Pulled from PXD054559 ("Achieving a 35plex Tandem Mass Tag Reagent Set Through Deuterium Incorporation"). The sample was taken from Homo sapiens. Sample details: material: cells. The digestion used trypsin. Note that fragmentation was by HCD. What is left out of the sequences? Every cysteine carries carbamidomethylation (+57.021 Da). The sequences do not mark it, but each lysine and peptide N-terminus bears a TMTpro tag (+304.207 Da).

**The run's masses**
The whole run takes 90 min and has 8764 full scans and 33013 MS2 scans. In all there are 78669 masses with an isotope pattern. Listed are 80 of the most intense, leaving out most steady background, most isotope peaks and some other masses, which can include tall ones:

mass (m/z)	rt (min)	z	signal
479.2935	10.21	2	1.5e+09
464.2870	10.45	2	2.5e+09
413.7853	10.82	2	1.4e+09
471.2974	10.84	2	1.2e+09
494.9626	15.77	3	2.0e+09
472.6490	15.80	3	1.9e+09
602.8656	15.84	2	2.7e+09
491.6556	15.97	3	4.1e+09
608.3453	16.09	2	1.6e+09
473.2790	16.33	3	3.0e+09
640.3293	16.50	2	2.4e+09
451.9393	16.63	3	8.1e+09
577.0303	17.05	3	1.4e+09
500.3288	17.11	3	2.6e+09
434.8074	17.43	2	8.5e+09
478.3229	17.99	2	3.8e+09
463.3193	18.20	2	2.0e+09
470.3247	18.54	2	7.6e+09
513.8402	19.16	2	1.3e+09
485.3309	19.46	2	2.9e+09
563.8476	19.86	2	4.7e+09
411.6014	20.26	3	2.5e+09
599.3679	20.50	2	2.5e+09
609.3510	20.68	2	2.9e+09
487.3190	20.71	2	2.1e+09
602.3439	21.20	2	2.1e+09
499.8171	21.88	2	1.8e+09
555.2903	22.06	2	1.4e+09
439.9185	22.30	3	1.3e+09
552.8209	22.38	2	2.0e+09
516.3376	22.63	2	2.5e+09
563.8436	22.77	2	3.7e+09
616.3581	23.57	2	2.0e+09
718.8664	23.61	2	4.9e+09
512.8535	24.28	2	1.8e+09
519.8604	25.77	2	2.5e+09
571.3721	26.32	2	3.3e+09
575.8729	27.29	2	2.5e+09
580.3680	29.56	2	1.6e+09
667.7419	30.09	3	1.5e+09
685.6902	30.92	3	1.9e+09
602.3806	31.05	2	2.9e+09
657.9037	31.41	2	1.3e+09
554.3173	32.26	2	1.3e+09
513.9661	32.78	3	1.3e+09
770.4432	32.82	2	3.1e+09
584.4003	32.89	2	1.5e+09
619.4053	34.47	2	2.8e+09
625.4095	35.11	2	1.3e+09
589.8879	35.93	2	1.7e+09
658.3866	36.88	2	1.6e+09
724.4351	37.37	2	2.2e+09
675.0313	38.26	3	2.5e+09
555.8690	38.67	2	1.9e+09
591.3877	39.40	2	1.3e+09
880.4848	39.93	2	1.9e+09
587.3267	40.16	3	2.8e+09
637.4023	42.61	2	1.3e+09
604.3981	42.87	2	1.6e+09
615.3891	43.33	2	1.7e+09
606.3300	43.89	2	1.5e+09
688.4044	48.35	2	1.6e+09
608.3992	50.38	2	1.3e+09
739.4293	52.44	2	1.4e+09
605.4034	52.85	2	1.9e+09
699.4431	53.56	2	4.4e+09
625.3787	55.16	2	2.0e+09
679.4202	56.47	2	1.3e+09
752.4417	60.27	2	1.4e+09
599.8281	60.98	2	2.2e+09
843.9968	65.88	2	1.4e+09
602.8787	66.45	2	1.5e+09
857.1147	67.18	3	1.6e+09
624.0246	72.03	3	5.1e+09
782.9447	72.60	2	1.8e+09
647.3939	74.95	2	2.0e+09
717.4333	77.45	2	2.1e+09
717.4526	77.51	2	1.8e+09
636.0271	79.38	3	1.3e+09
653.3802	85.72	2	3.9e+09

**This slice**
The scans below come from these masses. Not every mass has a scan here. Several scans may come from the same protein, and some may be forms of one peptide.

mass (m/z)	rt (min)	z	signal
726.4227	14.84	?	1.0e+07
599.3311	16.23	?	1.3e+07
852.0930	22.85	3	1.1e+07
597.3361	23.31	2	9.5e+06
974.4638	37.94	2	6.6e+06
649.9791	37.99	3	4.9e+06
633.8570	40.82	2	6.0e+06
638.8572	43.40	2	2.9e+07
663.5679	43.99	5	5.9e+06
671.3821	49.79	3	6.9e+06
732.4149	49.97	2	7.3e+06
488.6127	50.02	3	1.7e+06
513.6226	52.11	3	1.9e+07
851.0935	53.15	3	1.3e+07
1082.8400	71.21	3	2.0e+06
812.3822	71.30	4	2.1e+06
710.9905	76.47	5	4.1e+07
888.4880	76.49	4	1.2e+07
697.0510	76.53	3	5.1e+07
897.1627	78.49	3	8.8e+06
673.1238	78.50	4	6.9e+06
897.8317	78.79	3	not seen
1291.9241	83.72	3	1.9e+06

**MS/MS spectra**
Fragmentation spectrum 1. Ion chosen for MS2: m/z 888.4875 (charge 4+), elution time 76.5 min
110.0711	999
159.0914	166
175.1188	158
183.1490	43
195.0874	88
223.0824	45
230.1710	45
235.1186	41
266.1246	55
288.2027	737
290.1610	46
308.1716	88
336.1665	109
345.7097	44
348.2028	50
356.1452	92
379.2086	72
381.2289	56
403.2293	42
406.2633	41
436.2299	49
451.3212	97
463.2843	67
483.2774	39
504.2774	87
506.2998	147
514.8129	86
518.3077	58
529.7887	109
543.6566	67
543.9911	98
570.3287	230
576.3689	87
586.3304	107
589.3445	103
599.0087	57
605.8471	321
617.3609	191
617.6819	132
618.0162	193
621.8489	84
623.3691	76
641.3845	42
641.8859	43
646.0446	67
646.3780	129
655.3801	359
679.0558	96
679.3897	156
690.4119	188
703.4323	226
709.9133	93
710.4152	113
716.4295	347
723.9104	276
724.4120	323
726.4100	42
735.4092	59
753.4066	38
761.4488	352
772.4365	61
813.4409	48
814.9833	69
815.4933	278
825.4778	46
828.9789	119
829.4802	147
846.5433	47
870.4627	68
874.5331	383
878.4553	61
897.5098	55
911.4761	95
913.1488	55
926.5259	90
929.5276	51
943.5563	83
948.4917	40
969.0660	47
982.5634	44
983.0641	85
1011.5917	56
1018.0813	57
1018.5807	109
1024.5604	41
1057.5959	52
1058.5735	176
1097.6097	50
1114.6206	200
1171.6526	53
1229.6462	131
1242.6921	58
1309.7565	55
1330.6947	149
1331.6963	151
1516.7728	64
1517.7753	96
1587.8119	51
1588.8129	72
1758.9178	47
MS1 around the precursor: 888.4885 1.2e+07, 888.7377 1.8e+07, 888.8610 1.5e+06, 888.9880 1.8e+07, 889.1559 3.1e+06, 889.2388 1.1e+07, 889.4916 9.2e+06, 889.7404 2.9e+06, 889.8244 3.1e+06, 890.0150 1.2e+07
Proposed peptide: TGLNALHQAVHPIHGLAWTDGNQVVLTDLR
P(correct): 99%
Source protein: WD repeat and coiled-coil-containing protein (WDCP, Q9H6R7)
Marked peaks: 110.0711 immonium H; 159.0914 immonium W; 175.1188 y1; 195.0874 int(HG); 235.1186 int(HP); 266.1246 int(HQ); 288.2027 y2; 308.1716 int(AVH); 348.2028 int(HPI); 379.2086 int(LHQ); 403.2293 y3; 406.2633 b1; 436.2299 int(NALH); 463.2843 b2; 504.2774 y4; 506.2998 b7^2+; 518.3077 int(PIHGL); 570.3287 b8^2+; 576.3689 b3; 589.3445 int(PIHGLA); 605.8471 b9^2+; 617.3609 y5; 617.6819 b15^3+; 618.0162 b15^3+ iso1; 646.3780 b10-18^2+; 655.3801 b10^2+; 679.0558 b17^3+; 679.3897 b17^3+ iso1; 690.4119 b4; 716.4295 y6; 723.9104 b11^2+; 724.4120 b11^2+ iso1; 761.4488 b5; 772.4365 b12^2+; 815.4933 y7; 828.9789 b13^2+; 829.4802 b13^2+ iso1; 870.4627 y16-18^2+; 874.5331 b6; 897.5098 b14^2+; 926.5259 y8-17; 943.5563 y8; 982.5634 b16^2+; 983.0641 b16^2+ iso1; 1011.5917 b7; 1018.0813 b17^2+; 1018.5807 b17^2+ iso1; 1057.5959 y9; 1114.6206 y10; 1229.6462 y11; 1309.7565 b10; 1330.6947 y12; 1331.6963 y12 iso1; 1516.7728 y13; 1517.7753 y13 iso1; 1587.8119 y14; 1588.8129 y14 iso1

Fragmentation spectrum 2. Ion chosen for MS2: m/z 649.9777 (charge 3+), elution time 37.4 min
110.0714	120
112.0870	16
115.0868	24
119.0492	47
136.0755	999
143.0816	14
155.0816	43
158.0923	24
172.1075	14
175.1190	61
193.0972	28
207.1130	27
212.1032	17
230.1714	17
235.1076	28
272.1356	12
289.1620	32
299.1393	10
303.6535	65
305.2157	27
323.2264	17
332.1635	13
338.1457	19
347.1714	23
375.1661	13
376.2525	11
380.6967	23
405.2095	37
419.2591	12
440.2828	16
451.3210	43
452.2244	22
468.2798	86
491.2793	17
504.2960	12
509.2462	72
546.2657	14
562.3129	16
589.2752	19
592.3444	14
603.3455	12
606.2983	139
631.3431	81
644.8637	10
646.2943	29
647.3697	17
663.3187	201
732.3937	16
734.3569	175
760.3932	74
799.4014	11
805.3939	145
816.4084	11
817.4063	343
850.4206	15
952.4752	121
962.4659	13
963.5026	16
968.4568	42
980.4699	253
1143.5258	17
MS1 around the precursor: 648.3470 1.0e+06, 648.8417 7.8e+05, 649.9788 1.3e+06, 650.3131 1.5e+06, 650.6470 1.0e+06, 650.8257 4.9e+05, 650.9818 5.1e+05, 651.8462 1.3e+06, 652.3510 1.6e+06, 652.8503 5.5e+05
Proposed peptide: YYEGYYAAGPGYGGR
P(correct): 99%
Source protein: Lipoma-preferred partner (LPP, Q93052)
Marked peaks: 112.0870 immonium R-17; 115.0868 int(AA-28); 136.0755 immonium Y; 143.0816 int(AA); 155.0816 int(GP); 158.0923 y1-17; 175.1190 y1; 207.1130 int(YA-28); 212.1032 int(GPG); 235.1076 int(YA); 272.1356 y3-17; 289.1620 y3; 303.6535 y6^2+; 305.2157 cleaved tag; 332.1635 y7^2+; 375.1661 int(GPGY); 440.2828 a1; 452.2244 y4; 468.2798 b1; 509.2462 y5; 589.2752 y6-17; 603.3455 a2; 606.2983 y6; 631.3431 b2; 646.2943 y7-17; 663.3187 y7; 732.3937 a3; 734.3569 y8; 799.4014 b4-18; 805.3939 y9; 817.4063 b4; 952.4752 a5; 962.4659 b5-18; 968.4568 y10; 980.4699 b5; 1143.5258 b6

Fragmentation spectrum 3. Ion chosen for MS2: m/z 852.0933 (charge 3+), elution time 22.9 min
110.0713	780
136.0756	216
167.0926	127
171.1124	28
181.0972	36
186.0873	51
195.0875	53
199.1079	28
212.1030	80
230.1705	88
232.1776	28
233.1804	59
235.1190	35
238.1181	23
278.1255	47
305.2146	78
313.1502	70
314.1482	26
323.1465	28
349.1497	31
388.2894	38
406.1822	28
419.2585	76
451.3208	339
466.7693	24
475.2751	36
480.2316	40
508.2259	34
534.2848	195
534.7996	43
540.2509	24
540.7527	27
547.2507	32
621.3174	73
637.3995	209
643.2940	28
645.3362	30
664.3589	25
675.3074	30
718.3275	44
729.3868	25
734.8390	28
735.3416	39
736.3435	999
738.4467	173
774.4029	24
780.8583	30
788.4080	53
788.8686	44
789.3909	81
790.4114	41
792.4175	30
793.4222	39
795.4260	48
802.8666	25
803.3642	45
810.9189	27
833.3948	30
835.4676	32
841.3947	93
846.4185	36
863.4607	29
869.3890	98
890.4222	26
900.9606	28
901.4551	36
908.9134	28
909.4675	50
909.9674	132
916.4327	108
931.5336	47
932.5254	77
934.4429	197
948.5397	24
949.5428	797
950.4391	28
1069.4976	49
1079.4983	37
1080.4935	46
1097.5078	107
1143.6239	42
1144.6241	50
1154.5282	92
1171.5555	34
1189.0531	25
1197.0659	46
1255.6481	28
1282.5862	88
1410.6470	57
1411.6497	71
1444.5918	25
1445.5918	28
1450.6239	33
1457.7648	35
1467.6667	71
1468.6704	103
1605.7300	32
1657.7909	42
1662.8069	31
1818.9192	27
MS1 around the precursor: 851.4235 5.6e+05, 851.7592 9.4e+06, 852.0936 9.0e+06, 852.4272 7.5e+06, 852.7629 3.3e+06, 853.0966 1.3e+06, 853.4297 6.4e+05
Proposed peptide: NDSDPTYGQQGHPNTWK picked at isotope +1
P(correct): 65%
Close rivals: NDSDPTYGQQ[+0.9840]GHPNTWK 20%
The 1 Da shift has two readings: isotope or deamidation.
Source protein: Lipoma-preferred partner (LPP, Q93052)
Marked peaks for the leading candidate: 110.0713 immonium H; 136.0756 immonium Y; 167.0926 int(GH-28); 171.1124 int(PT-28); 181.0972 int(PT-18); 186.0873 int(GQ); 195.0875 int(GH); 199.1079 int(PT); 212.1030 int(PN); 235.1190 int(HP); 305.2146 cleaved tag; 313.1502 int(PNT); 314.1482 int(GQQ); 323.1465 int(QGH); 349.1497 int(YGQ); 406.1822 int(GHPN); 419.2585 b1; 451.3208 y1; 475.2751 y5^2+; 534.2848 b2; 534.7996 y6-18^2+; 547.2507 int(PTYGQ); 621.3174 b3; 637.3995 y2; 675.3074 int(PTYGQQ); 718.3275 b4-18; 736.3435 b4; 738.4467 y3; 802.8666 b12^2+; 803.3642 b12^2+ iso1; 833.3948 b5; 835.4676 y4-17; 900.9606 y13-17^2+; 901.4551 y13-17^2+ iso1; 909.4675 y13^2+; 909.9674 y13^2+ iso1; 916.4327 b6-18; 931.5336 y5-18; 934.4429 b6; 949.5428 y5; 1079.4983 b7-18; 1080.4935 b7-18 iso1; 1097.5078 b7; 1143.6239 y7; 1144.6241 y7 iso1; 1154.5282 b8; 1282.5862 b9; 1410.6470 b10; 1411.6497 b10 iso1; 1467.6667 b11; 1468.6704 b11 iso1

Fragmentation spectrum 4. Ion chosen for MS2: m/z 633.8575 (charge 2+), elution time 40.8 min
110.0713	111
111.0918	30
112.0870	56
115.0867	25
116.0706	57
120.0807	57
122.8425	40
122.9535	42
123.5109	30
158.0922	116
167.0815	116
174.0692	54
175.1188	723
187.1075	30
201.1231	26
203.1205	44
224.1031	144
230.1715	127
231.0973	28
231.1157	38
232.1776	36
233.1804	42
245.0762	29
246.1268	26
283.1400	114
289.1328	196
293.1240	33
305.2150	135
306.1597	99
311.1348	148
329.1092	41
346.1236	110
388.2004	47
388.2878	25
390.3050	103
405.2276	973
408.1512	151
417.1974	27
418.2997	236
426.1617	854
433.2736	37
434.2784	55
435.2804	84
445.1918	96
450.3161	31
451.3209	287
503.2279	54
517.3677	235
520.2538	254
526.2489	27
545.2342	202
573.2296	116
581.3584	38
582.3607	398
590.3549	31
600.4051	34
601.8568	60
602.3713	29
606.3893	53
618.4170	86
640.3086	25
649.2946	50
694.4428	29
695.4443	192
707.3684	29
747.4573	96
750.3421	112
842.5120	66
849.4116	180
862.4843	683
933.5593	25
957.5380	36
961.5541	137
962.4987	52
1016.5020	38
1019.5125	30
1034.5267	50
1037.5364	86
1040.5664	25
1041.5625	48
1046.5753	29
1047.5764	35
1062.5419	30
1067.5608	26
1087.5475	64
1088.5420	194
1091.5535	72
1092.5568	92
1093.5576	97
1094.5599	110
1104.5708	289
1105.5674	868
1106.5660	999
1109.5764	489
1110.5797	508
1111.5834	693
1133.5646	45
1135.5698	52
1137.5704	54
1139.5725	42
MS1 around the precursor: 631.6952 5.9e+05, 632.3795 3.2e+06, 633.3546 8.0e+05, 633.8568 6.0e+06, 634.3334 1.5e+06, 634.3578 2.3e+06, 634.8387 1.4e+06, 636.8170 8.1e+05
Proposed peptide: LVTEDVMR
P(correct): 99%
Source protein: Glucose-6-phosphate isomerase (GPI, P06744)
Marked peaks: 112.0870 immonium R-17; 158.0922 y1-17; 175.1188 y1; 289.1328 y2-17; 305.2150 cleaved tag; 306.1597 y2; 346.1236 int(TED); 388.2004 y3-17; 390.3050 a1; 405.2276 y3; 418.2997 b1; 445.1918 int(VTED); 503.2279 y4-17; 517.3677 b2; 520.2538 y4; 600.4051 b3-18; 618.4170 b3; 649.2946 y5; 747.4573 b4; 750.3421 y6; 849.4116 y7; 862.4843 b5; 933.5593 a6; 961.5541 b6

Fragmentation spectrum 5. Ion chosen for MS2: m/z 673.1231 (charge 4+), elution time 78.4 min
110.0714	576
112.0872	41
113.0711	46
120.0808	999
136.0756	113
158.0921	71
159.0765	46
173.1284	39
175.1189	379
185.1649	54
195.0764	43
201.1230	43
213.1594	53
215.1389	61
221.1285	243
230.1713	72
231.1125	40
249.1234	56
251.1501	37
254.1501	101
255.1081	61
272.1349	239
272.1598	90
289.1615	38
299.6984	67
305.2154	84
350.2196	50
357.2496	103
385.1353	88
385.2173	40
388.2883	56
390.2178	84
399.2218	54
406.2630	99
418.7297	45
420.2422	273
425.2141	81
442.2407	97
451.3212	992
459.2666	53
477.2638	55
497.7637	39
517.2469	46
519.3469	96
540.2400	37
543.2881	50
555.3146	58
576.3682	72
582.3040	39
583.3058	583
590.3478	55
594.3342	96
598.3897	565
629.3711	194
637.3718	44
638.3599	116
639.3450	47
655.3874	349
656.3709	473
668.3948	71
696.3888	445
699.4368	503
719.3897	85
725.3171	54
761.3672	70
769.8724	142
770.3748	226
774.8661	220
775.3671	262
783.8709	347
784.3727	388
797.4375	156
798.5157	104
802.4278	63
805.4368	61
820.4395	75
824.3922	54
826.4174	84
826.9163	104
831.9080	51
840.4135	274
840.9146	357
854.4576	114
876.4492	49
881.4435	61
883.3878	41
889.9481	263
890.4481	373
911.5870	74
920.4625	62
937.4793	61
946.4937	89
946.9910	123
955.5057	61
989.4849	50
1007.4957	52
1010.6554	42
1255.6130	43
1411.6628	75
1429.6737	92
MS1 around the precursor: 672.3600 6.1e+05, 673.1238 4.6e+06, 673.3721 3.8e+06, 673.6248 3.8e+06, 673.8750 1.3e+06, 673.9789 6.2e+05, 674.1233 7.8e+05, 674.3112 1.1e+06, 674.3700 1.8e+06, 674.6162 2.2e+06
Proposed peptide: DYLTGTGQDSSHLVLVTFK
P(correct): 99%
Source protein: WD repeat and coiled-coil-containing protein (WDCP, Q9H6R7)
Marked peaks: 110.0714 immonium H; 120.0808 immonium F; 136.0756 immonium Y; 159.0765 int(TG); 173.1284 int(VT-28); 185.1649 int(LV-28); 201.1230 int(VT); 213.1594 int(LV); 215.1389 int(LT); 221.1285 int(TF-28); 231.1125 int(TF-18); 249.1234 int(TF); 251.1501 int(HL); 254.1501 int(LTG-18); 272.1598 int(LTG); 299.6984 y2^2+; 305.2154 cleaved tag; 350.2196 y3^2+; 420.2422 b1; 425.2141 int(SSHL); 451.3212 y1; 555.3146 a2; 583.3058 b2; 598.3897 y2; 668.3948 a3; 696.3888 b3; 699.4368 y3; 774.8661 b12-18^2+; 775.3671 b12-18^2+ iso1; 783.8709 b12^2+; 784.3727 b12^2+ iso1; 797.4375 b4; 831.9080 b13-17^2+; 840.4135 b13^2+; 840.9146 b13^2+ iso1; 854.4576 b5; 881.4435 b14-17^2+; 889.9481 b14^2+; 890.4481 b14^2+ iso1; 911.5870 y5; 946.4937 b15^2+; 946.9910 b15^2+ iso1; 955.5057 b6; 1010.6554 y6; 1255.6130 b9; 1411.6628 b11-18; 1429.6737 b11

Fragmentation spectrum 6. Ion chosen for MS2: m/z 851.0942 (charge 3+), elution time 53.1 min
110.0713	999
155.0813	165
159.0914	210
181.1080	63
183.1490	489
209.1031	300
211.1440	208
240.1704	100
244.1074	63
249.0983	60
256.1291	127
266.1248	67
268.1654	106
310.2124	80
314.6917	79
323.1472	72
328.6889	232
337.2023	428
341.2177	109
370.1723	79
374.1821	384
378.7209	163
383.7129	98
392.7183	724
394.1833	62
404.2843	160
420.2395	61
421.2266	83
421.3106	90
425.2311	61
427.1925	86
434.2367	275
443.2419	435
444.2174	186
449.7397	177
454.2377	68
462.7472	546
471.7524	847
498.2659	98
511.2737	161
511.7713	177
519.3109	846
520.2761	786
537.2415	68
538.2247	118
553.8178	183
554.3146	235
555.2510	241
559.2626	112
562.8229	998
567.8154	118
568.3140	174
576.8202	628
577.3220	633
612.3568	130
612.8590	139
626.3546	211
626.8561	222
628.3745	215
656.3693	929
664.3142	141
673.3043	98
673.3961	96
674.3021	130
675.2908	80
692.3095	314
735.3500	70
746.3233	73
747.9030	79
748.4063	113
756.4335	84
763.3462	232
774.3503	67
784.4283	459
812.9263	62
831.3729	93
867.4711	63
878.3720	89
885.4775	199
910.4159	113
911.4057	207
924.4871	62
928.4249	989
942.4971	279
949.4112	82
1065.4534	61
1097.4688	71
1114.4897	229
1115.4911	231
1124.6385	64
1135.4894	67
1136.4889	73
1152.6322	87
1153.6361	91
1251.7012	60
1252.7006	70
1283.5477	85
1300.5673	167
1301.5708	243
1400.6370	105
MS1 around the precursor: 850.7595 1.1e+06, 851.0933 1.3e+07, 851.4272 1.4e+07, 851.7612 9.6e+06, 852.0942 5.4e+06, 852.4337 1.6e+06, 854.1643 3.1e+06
Proposed peptide: VDHQTGPIVWGEPGTNGQHAF
P(correct): 99%
Source protein: Glucose-6-phosphate isomerase (GPI, P06744)
Marked peaks: 110.0713 immonium H; 155.0813 int(GP); 159.0914 immonium W; 181.1080 int(HA-28); 183.1490 int(PI-28); 209.1031 int(HA); 211.1440 int(PI); 244.1074 int(WG); 256.1291 int(TGP); 266.1248 int(HQ); 268.1654 int(GPI); 310.2124 int(PIV); 323.1472 int(GQH); 328.6889 b3^2+; 370.1723 int(PGTN); 374.1821 y3; 383.7129 b4-18^2+; 392.7183 b4^2+; 394.1833 int(GQHA); 404.2843 b1; 427.1925 int(PGTNG); 434.2367 b5-18^2+; 443.2419 b5^2+; 462.7472 b6-18^2+; 471.7524 b6^2+; 511.2737 b7-18^2+; 511.7713 b7-17^2+; 519.3109 b2; 520.2761 b7^2+; 555.2510 int(PGTNGQ); 559.2626 y5; 567.8154 b8-18^2+; 568.3140 b8-17^2+; 576.8202 b8^2+; 577.3220 b8^2+ iso1; 626.3546 b9^2+; 626.8561 b9^2+ iso1; 628.3745 a3; 656.3693 b3; 673.3043 y6; 747.9030 b11^2+; 748.4063 b11^2+ iso1; 756.4335 a4; 774.3503 y7; 784.4283 b4; 831.3729 y8; 867.4711 b5-18; 885.4775 b5; 910.4159 y9-18; 911.4057 y9-17; 924.4871 b6-18; 928.4249 y9; 942.4971 b6; 1097.4688 y11-17; 1114.4897 y11; 1115.4911 y11 iso1; 1124.6385 a8; 1152.6322 b8; 1153.6361 b8 iso1; 1251.7012 b9; 1252.7006 b9 iso1; 1283.5477 y12-17; 1300.5673 y12; 1301.5708 y12 iso1

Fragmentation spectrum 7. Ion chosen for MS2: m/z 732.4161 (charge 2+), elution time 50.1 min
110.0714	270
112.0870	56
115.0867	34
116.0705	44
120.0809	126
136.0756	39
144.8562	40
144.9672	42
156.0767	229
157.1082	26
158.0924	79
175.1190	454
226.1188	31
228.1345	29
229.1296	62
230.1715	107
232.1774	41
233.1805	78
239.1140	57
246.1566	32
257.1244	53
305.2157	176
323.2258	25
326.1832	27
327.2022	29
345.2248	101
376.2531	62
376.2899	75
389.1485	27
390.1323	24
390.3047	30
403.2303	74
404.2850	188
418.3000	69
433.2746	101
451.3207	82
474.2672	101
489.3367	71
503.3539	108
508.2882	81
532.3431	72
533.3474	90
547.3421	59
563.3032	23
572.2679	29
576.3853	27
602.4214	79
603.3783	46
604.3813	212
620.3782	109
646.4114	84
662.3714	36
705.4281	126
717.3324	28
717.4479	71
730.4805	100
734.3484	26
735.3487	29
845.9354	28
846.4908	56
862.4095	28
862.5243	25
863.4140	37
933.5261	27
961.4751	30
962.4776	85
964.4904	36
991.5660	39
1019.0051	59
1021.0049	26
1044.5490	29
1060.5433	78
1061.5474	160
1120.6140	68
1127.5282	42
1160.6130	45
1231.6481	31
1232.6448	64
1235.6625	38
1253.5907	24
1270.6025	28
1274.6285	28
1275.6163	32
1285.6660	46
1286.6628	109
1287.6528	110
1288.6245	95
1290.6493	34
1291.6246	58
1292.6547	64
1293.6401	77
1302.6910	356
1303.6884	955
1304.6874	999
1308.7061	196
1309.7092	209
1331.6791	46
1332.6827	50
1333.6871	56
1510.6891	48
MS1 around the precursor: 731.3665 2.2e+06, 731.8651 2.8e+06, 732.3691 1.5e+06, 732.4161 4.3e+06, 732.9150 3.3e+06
Proposed peptide: VVVQMEEVAR
P(correct): 99%
Source protein: Matrix metalloproteinase-15 (MMP15, P51511)
Marked peaks: 112.0870 immonium R-17; 157.1082 y1-18; 158.0924 y1-17; 175.1190 y1; 229.1296 y2-17; 246.1566 y2; 305.2157 cleaved tag; 345.2248 y3; 376.2899 a1; 404.2850 b1; 474.2672 y4; 503.3539 b2; 602.4214 b3; 717.3324 y6-17; 730.4805 b4; 734.3484 y6; 862.4095 y7; 961.4751 y8; 1060.5433 y9
Probable second peptide in the scan: LEVAESEFTH, charge 2, m/z 733.38; its peaks: 156.0767 y1; 257.1244 y2; 547.3421 b2; 646.4114 b3; 717.4479 b4; 846.4908 b5; 933.5261 b6

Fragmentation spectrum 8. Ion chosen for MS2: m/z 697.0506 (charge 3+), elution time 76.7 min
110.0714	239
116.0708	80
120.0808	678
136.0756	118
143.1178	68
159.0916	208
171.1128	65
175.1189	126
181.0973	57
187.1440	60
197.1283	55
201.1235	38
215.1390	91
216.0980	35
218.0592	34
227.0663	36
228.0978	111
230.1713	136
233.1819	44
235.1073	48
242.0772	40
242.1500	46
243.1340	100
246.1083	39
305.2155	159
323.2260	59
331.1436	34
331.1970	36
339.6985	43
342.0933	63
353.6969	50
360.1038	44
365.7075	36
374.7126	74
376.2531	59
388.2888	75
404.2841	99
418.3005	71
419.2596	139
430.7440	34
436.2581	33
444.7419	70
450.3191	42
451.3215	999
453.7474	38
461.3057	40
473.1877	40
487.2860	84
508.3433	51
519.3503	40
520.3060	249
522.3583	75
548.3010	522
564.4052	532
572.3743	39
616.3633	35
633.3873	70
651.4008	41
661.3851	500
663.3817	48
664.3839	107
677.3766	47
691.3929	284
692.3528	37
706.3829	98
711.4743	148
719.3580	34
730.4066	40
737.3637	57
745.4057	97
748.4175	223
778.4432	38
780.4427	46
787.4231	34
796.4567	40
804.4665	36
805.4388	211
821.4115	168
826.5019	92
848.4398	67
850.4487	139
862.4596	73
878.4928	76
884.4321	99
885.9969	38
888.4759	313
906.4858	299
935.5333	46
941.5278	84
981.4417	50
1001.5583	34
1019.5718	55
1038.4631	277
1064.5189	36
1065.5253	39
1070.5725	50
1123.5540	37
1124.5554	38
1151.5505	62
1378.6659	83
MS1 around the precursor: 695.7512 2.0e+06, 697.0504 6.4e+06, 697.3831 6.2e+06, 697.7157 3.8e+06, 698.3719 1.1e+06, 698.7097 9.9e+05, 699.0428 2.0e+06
Proposed peptide: NEISGTLEDDFLK
P(correct): 99%
Source protein: Uncharacterized protein NKAPD1 (NKAPD1, Q6ZUT1)
Marked peaks: 120.0808 immonium F; 187.1440 int(TL-28); 197.1283 int(TL-18); 201.1235 int(IS); 215.1390 int(TL); 228.0978 int(SGT-18); 243.1340 int(EI); 246.1083 int(SGT); 305.2155 cleaved tag; 342.0933 int(EDD-18); 360.1038 int(EDD); 419.2596 b1; 451.3215 y1; 473.1877 int(LEDD); 520.3060 a2; 548.3010 b2; 564.4052 y2; 633.3873 a3; 661.3851 b3; 711.4743 y3; 730.4066 b4-18; 748.4175 b4; 787.4231 b5-18; 805.4388 b5; 826.5019 y4; 878.4928 a6; 888.4759 b6-18; 906.4858 b6; 941.5278 y5; 1001.5583 b7-18; 1019.5718 b7; 1070.5725 y6; 1378.6659 b10

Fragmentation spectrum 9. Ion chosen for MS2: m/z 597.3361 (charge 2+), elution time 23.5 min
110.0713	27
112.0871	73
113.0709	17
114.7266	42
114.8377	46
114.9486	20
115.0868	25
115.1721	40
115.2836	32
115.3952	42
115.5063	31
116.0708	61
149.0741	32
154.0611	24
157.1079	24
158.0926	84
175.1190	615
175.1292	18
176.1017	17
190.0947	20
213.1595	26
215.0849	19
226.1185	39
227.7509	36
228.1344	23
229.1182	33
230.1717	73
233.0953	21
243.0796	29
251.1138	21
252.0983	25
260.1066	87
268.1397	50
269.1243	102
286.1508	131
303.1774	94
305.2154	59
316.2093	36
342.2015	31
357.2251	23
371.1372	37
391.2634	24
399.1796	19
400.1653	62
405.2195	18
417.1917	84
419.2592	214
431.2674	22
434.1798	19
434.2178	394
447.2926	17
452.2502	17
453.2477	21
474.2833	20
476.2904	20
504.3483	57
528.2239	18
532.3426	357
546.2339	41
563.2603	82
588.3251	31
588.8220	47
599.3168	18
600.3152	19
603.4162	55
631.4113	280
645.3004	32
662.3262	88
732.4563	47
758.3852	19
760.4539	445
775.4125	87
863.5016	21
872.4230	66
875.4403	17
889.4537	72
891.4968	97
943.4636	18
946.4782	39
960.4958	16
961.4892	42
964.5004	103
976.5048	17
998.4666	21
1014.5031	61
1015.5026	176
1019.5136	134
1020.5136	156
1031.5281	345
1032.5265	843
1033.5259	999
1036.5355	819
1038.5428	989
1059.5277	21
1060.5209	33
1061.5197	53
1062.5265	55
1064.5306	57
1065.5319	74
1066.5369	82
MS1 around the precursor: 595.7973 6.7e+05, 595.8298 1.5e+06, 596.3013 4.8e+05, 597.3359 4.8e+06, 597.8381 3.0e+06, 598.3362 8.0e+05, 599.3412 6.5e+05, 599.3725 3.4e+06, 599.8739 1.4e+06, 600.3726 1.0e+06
Proposed peptide: NLVEMQR
P(correct): 99%
Source protein: WD repeat and coiled-coil-containing protein (WDCP, Q9H6R7)
Marked peaks: 112.0871 immonium R-17; 157.1079 y1-18; 158.0926 y1-17; 175.1190 y1; 286.1508 y2-17; 303.1774 y2; 305.2154 cleaved tag; 342.2015 int(LVE); 391.2634 a1; 417.1917 y3-17; 419.2592 b1; 434.2178 y3; 504.3483 a2; 532.3426 b2; 546.2339 y4-17; 563.2603 y4; 588.3251 prec-18^2+; 588.8220 prec-17^2+; 603.4162 a3; 631.4113 b3; 645.3004 y5-17; 662.3262 y5; 732.4563 a4; 758.3852 y6-17; 760.4539 b4; 775.4125 y6; 863.5016 a5; 891.4968 b5

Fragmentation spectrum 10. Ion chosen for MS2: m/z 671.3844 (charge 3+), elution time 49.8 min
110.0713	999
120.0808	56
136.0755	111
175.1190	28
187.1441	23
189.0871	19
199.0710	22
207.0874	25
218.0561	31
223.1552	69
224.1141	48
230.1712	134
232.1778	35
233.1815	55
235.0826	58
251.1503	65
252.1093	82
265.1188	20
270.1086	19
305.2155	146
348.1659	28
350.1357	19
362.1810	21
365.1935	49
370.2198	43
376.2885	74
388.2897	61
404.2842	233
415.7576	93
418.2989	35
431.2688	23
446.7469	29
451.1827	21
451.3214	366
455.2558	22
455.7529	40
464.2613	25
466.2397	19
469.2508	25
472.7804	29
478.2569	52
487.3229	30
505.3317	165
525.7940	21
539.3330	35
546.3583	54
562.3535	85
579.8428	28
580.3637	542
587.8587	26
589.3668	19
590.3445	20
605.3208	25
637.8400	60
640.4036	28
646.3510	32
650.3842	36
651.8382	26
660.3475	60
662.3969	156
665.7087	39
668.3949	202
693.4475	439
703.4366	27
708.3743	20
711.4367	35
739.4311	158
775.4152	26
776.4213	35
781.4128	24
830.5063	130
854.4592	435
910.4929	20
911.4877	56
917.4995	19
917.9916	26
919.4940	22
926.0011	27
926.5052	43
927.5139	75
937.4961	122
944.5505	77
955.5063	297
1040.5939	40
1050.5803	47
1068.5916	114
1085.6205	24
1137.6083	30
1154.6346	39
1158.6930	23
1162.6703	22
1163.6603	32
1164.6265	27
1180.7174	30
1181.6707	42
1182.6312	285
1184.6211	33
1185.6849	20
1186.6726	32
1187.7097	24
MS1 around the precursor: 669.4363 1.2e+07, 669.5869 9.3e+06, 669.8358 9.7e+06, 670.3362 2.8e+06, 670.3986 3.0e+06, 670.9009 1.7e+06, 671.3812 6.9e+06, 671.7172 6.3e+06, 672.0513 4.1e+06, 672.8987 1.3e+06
Proposed peptide: VTYADTLNHLEK
P(correct): 99%
Source protein: NBAS subunit of NRZ tethering complex (NBAS, A2RRP1)
Marked peaks: 110.0713 immonium H; 136.0755 immonium Y; 223.1552 int(HL-28); 224.1141 int(NH-28); 251.1503 int(HL); 252.1093 int(NH); 265.1188 int(TY); 305.2155 cleaved tag; 350.1357 int(YAD); 365.1935 int(LNH); 376.2885 a1; 404.2842 b1; 415.7576 y4^2+; 451.1827 int(TYAD); 451.3214 y1; 464.2613 y5-17^2+; 466.2397 int(TLNH); 472.7804 y5^2+; 487.3229 b2-18; 505.3317 b2; 562.3535 y2-18; 579.8428 y7^2+; 580.3637 y2; 640.4036 a3; 650.3842 b3-18; 651.8382 b9-17^2+; 660.3475 b9^2+; 665.7087 prec-17^3+; 668.3949 b3; 693.4475 y3; 708.3743 b10-17^2+; 711.4367 a4; 739.4311 b4; 781.4128 b11^2+; 830.5063 y4; 854.4592 b5; 927.5139 a6; 937.4961 b6-18; 944.5505 y5; 955.5063 b6; 1040.5939 a7; 1050.5803 b7-18; 1068.5916 b7; 1154.6346 a8; 1158.6930 y7; 1164.6265 b8-18; 1182.6312 b8

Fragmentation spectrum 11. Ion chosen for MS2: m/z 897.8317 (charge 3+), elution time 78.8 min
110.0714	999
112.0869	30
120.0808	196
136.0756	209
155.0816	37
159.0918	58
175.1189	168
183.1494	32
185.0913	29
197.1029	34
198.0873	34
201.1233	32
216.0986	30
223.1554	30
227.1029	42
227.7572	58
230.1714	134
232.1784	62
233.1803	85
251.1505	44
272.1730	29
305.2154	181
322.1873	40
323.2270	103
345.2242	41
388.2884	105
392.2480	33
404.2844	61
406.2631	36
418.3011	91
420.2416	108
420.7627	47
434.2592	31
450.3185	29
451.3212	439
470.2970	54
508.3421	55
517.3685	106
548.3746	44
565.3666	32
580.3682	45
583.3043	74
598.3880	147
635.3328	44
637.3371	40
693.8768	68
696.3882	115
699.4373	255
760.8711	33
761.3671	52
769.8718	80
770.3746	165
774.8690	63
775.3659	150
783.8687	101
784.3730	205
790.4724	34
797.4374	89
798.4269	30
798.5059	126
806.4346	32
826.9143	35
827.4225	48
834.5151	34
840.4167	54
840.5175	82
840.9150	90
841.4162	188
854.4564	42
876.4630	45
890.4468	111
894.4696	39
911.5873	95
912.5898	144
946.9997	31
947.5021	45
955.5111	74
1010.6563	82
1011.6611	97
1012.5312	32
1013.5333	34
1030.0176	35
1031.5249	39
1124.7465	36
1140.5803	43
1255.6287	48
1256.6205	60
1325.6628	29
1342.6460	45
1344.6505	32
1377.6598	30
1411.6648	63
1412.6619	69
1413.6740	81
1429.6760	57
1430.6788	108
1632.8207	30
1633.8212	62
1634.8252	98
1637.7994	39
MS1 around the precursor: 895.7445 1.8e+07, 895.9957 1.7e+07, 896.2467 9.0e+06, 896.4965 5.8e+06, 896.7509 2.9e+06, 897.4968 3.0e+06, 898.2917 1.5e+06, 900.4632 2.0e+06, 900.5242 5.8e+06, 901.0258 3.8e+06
Proposed peptide: DYLTGTGQDSSHLVLVTFK picked at isotope +2
P(correct): 99%
Source protein: WD repeat and coiled-coil-containing protein (WDCP, Q9H6R7)
Marked peaks: 110.0714 immonium H; 120.0808 immonium F; 136.0756 immonium Y; 198.0873 int(GTG-18); 201.1233 int(VT); 216.0986 int(GTG); 223.1554 int(HL-28); 251.1505 int(HL); 305.2154 cleaved tag; 392.2480 a1; 420.2416 b1; 451.3212 y1; 583.3043 b2; 598.3880 y2; 696.3882 b3; 699.4373 y3; 774.8690 b12-18^2+; 775.3659 b12-17^2+; 783.8687 b12^2+; 784.3730 b12^2+ iso1; 797.4374 b4; 798.5059 y4; 840.4167 b13^2+; 840.9150 b13^2+ iso1; 841.4162 b13^2+ iso2; 854.4564 b5; 911.5873 y5; 912.5898 y5 iso1; 955.5111 b6; 1010.6563 y6; 1011.6611 y6 iso1; 1012.5312 b7; 1013.5333 b7 iso1; 1140.5803 b8; 1342.6460 b10; 1411.6648 b11-18; 1412.6619 b11-17; 1413.6740 b11-17 iso1; 1429.6760 b11; 1430.6788 b11 iso1

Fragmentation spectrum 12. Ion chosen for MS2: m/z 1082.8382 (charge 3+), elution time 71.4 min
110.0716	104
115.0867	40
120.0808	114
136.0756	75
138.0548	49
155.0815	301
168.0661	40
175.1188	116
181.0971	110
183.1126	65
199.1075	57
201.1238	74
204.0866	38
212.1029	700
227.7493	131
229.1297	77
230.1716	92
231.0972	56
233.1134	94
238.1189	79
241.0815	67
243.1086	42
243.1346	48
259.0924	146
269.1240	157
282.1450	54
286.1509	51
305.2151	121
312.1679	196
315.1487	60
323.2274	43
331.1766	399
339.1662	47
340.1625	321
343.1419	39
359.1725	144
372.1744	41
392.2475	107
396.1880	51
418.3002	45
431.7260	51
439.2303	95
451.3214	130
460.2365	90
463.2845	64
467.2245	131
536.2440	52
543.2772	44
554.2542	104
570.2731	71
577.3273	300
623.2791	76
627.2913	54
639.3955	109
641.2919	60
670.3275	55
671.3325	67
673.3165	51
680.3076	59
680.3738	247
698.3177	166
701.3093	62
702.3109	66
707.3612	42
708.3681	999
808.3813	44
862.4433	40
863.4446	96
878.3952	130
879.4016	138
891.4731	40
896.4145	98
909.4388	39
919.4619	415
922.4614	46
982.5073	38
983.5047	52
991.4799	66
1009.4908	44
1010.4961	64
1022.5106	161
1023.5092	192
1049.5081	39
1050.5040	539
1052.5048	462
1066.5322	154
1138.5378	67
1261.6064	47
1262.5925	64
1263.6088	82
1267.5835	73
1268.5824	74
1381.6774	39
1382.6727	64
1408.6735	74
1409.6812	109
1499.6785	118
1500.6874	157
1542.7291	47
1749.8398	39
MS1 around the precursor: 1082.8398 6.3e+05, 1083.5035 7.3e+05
Proposed peptide: SAGGMPGGMPGGFPGGGAPPSGGASSGPTIEEVD
P(correct): 90%
Source protein: Heat shock cognate 71 kDa protein (HSPA8, P11142)
Marked peaks: 120.0808 immonium F; 212.1029 int(PGG); 233.1134 y2; 243.1086 int(GGGA); 269.1240 int(PGGG); 282.1450 int(PPS); 305.2151 cleaved tag; 339.1662 int(PPSG); 340.1625 int(PGGGA); 343.1419 int(GGMP); 359.1725 int(PGGF); 372.1744 int(IEE); 392.2475 b1; 396.1880 int(PPSGG); 463.2845 b2; 467.2245 int(PPSGGA); 577.3273 b4; 680.3738 a5; 708.3681 b5; 862.4433 b7; 891.4731 a8; 919.4619 b8; 1022.5106 a9; 1023.5092 a9 iso1; 1050.5040 b9; 1261.6064 b12; 1408.6735 b13; 1409.6812 b13 iso1; 1499.6785 y16; 1500.6874 y16 iso1

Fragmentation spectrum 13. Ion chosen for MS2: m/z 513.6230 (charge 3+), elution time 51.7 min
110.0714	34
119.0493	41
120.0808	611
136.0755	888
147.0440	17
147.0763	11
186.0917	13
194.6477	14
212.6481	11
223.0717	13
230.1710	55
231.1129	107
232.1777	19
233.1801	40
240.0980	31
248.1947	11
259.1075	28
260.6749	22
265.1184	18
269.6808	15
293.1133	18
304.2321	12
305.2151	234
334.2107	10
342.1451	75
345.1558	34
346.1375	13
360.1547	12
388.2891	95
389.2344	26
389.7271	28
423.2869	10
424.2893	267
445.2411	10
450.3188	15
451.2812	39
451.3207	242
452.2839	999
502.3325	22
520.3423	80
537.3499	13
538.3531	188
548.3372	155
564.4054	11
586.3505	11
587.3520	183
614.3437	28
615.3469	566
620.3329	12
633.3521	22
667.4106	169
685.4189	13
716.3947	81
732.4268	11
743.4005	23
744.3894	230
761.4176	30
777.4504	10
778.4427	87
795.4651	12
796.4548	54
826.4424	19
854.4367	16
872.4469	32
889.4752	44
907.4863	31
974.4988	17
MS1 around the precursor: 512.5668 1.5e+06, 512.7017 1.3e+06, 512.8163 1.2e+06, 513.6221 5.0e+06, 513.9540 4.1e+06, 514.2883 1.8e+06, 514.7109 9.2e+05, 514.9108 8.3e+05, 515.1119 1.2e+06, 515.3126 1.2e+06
Proposed peptide: unassigned

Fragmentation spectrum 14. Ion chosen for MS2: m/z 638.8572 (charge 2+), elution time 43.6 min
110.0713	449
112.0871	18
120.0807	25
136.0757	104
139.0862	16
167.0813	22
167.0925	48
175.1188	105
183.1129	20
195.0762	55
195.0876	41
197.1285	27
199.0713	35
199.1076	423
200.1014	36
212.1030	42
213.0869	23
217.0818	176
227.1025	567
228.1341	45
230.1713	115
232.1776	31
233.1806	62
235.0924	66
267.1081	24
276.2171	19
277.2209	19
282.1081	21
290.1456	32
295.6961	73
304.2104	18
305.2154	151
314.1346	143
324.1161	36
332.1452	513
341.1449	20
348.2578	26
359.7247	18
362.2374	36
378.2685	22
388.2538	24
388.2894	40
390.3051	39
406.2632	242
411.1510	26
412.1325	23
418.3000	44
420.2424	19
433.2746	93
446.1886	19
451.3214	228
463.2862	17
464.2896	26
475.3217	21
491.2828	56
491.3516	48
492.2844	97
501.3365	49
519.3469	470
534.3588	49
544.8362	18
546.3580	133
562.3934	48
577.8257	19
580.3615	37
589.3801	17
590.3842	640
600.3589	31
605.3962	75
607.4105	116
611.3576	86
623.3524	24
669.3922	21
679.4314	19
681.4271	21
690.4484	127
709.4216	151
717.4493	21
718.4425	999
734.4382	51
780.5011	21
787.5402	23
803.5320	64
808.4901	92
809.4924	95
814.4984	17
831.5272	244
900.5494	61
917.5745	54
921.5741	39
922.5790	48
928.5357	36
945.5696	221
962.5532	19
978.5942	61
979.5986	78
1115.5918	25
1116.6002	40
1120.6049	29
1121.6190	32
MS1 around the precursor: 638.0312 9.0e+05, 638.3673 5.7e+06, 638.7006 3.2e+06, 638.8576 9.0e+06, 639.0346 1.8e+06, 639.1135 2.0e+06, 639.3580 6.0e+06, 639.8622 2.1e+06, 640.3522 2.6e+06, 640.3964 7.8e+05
Proposed peptide: TLAQLNPES
P(correct): 99%
Source protein: Glucose-6-phosphate isomerase (GPI, P06744)
Marked peaks: 199.1076 int(PE-28); 200.1014 int(AQ); 212.1030 int(NP); 217.0818 y2-18; 227.1025 int(PE); 228.1341 int(LN); 235.0924 y2; 305.2154 cleaved tag; 314.1346 y3-18; 332.1452 y3; 341.1449 int(NPE); 378.2685 a1; 406.2632 b1; 446.1886 y4; 491.3516 a2; 501.3365 b2-18; 519.3469 b2; 562.3934 a3; 590.3842 b3; 690.4484 a4; 718.4425 b4; 803.5320 a5; 814.4984 b5-17; 831.5272 b5; 917.5745 a6; 928.5357 b6-17; 945.5696 b6

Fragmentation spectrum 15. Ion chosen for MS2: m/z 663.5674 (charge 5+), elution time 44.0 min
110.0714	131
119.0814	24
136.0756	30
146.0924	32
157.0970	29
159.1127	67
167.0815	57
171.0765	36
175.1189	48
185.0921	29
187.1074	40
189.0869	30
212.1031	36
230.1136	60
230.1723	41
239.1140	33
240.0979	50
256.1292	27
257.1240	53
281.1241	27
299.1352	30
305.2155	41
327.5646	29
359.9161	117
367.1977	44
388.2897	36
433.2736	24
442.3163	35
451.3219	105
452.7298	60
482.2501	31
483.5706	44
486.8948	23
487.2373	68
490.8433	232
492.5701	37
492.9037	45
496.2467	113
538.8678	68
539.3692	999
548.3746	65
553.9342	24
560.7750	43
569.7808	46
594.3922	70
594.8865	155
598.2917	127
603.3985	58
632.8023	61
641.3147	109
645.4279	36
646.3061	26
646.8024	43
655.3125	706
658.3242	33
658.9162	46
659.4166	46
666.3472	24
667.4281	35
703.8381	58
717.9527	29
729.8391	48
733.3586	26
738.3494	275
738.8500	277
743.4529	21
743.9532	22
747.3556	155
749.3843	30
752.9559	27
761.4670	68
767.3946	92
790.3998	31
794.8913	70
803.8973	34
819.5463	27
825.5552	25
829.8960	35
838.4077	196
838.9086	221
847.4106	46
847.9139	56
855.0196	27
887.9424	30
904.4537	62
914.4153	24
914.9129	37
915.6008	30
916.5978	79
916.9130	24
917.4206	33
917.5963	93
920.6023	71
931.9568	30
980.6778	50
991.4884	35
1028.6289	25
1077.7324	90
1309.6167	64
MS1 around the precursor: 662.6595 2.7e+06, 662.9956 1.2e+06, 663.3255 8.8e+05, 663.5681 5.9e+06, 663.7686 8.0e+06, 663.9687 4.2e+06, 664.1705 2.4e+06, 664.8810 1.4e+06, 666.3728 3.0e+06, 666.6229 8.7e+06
Proposed peptide: METTHSFGNPSISVSTQQPPKK
P(correct): 99%
Source protein: Lipoma-preferred partner (LPP, Q93052)
Marked peaks: 110.0714 immonium H; 157.0970 int(PS-28); 159.1127 int(SV-28); 167.0815 int(PS-18); 171.0765 int(ST-18); 185.0921 int(PS); 187.1074 int(SV); 189.0869 int(ST); 212.1031 int(NP); 230.1136 int(TQ); 239.1140 int(TH); 257.1240 int(QQ); 281.1241 int(NPS-18); 299.1352 int(NPS); 305.2155 cleaved tag; 327.5646 y3^3+; 359.9161 y4^3+; 442.3163 y2^2+; 451.3219 y1; 452.7298 b5^2+; 487.2373 b6-18^2+; 490.8433 y3^2+; 496.2467 b6^2+; 539.3692 y4^2+; 560.7750 b7-18^2+; 569.7808 b7^2+; 594.8865 y5-17^2+; 598.2917 b8^2+; 603.3985 y5^2+; 646.3061 b9-18^2+; 646.8024 b9-17^2+; 655.3125 b9^2+; 658.9162 y6-17^2+; 659.4166 y6-17^2+ iso1; 666.3472 b3; 667.4281 y6^2+; 703.8381 b10^2+; 717.9527 y7^2+; 738.3494 b11-18^2+; 738.8500 b11-17^2+; 747.3556 b11^2+; 749.3843 b4-18; 752.9559 y8-17^2+; 761.4670 y8^2+; 767.3946 b4; 794.8913 b12-18^2+; 803.8973 b12^2+; 838.4077 b13-18^2+; 838.9086 b13-17^2+; 847.4106 b13^2+; 847.9139 b13^2+ iso1; 887.9424 b14-18^2+; 904.4537 b5; 931.9568 b15-17^2+; 980.6778 y3; 991.4884 b6; 1077.7324 y4; 1309.6167 b9

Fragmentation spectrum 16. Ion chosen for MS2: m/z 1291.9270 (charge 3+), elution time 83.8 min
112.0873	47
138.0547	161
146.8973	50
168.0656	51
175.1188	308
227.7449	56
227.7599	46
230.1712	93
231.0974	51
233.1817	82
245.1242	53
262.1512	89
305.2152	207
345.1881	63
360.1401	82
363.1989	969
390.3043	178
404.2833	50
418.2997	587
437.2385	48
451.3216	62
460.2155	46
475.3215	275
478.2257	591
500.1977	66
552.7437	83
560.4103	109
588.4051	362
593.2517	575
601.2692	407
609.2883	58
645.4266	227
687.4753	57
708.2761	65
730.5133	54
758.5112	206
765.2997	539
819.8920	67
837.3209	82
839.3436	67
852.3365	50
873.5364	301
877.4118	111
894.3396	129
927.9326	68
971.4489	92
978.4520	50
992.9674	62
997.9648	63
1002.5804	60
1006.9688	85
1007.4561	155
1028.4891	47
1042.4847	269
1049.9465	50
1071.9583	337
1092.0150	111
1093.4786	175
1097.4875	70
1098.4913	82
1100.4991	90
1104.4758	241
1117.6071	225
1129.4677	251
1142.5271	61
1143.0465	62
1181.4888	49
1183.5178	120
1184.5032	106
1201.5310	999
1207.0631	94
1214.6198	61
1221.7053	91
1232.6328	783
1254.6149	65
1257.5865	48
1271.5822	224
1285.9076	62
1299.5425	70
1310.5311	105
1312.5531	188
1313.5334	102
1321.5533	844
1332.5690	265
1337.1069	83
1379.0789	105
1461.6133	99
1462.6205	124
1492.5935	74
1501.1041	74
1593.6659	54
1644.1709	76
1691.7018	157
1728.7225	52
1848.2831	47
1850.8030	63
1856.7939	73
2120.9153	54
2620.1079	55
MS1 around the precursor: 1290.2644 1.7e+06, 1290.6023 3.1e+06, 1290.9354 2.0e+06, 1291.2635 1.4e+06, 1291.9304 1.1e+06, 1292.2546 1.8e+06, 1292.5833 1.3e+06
Proposed peptide: LGLGIDEDDPTADDTSAAVTEEMPPLEGDDDTSR and a sodium ion in place of a proton (+21.982 Da), position not fixed by the fragments
P(correct): 90%
Source protein: Heat shock protein HSP 90-alpha (HSP90AA1, P07900)
Marked peaks: 112.0873 immonium R-17; 175.1188 y1; 231.0974 int(TE); 245.1242 y2-17; 262.1512 y2; 305.2152 cleaved tag; 345.1881 y3-18; 360.1401 int(TEE); 363.1989 y3; 390.3043 a1; 418.2997 b1; 437.2385 int(PPLE); 460.2155 y4-18; 475.3215 b2; 478.2257 y4; 552.7437 y10^2+; 560.4103 a3; 588.4051 b3; 593.2517 y5; 601.2692 y11^2+; 609.2883 int(PPLEGD); 645.4266 b4; 708.2761 y6; 730.5133 a5; 758.5112 b5; 765.2997 y7; 873.5364 b6; 894.3396 y8; 1002.5804 b7; 1104.4758 y10; 1117.6071 b8; 1129.4677 y21^2+; 1183.5178 y11-18; 1184.5032 y11-17; 1201.5310 y11; 1214.6198 b9-18; 1232.6328 b9; 1285.9076 prec-18^3+; 1312.5531 y25-18^2+; 1321.5533 y25^2+; 1332.5690 y12; 1379.0789 y26^2+; 1461.6133 y13; 1462.6205 y13 iso1; 1492.5935 y28-17^2+; 1501.1041 y28^2+; 1691.7018 y15; 1728.7225 y33^2+; 2120.9153 y20

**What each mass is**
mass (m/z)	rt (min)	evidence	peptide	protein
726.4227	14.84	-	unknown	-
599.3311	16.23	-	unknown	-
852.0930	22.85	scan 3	NDSDPTYGQQGHPNTWK picked at isotope +1 (uncertain)	LPP
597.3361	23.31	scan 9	NLVEMQR	WDCP
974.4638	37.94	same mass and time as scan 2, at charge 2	YYEGYYAAGPGYGGR	LPP
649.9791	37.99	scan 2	YYEGYYAAGPGYGGR	LPP
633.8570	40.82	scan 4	LVTEDVMR	GPI
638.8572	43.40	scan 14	TLAQLNPES	GPI
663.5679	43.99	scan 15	METTHSFGNPSISVSTQQPPKK	LPP
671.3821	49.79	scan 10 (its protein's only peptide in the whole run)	VTYADTLNHLEK	NBAS (rests on one peptide)
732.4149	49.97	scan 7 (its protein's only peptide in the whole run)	VVVQMEEVAR	MMP15 (rests on one peptide)
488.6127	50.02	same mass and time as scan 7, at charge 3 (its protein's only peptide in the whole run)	VVVQMEEVAR	MMP15 (rests on one peptide)
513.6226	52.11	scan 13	unknown	-
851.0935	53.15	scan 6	VDHQTGPIVWGEPGTNGQHAF	GPI
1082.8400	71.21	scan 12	SAGGMPGGMPGGFPGGGAPPSGGASSGPTIEEVD	HSPA8
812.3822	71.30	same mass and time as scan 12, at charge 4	SAGGMPGGMPGGFPGGGAPPSGGASSGPTIEEVD	HSPA8
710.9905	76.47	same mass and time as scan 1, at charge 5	TGLNALHQAVHPIHGLAWTDGNQVVLTDLR	WDCP
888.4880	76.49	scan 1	TGLNALHQAVHPIHGLAWTDGNQVVLTDLR	WDCP
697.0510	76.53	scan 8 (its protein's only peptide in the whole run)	NEISGTLEDDFLK	NKAPD1 (rests on one peptide)
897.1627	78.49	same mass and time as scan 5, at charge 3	DYLTGTGQDSSHLVLVTFK	WDCP
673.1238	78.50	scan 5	DYLTGTGQDSSHLVLVTFK	WDCP
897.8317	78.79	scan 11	DYLTGTGQDSSHLVLVTFK picked at isotope +2	WDCP
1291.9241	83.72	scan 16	LGLGIDEDDPTADDTSAAVTEEMPPLEGDDDTSR + a sodium ion in place of a proton (+21.982 Da) (site open)	HSP90AA1

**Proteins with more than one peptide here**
- Scans 1, 5, 9 and 11: 3 peptides of WD repeat and coiled-coil-containing protein (WDCP, Q9H6R7). These scans cover residues 11-40, 307-325 and 567-573 of its 721 residues.
- Scans 2, 3 and 15: 3 peptides of Lipoma-preferred partner (LPP, Q93052). These scans cover residues 23-44 and 296-327 of its 612 residues.
- Scans 4, 6 and 14: 3 peptides of Glucose-6-phosphate isomerase (GPI, P06744). These scans cover residues 59-66, 195-203 and 371-391 of its 558 residues.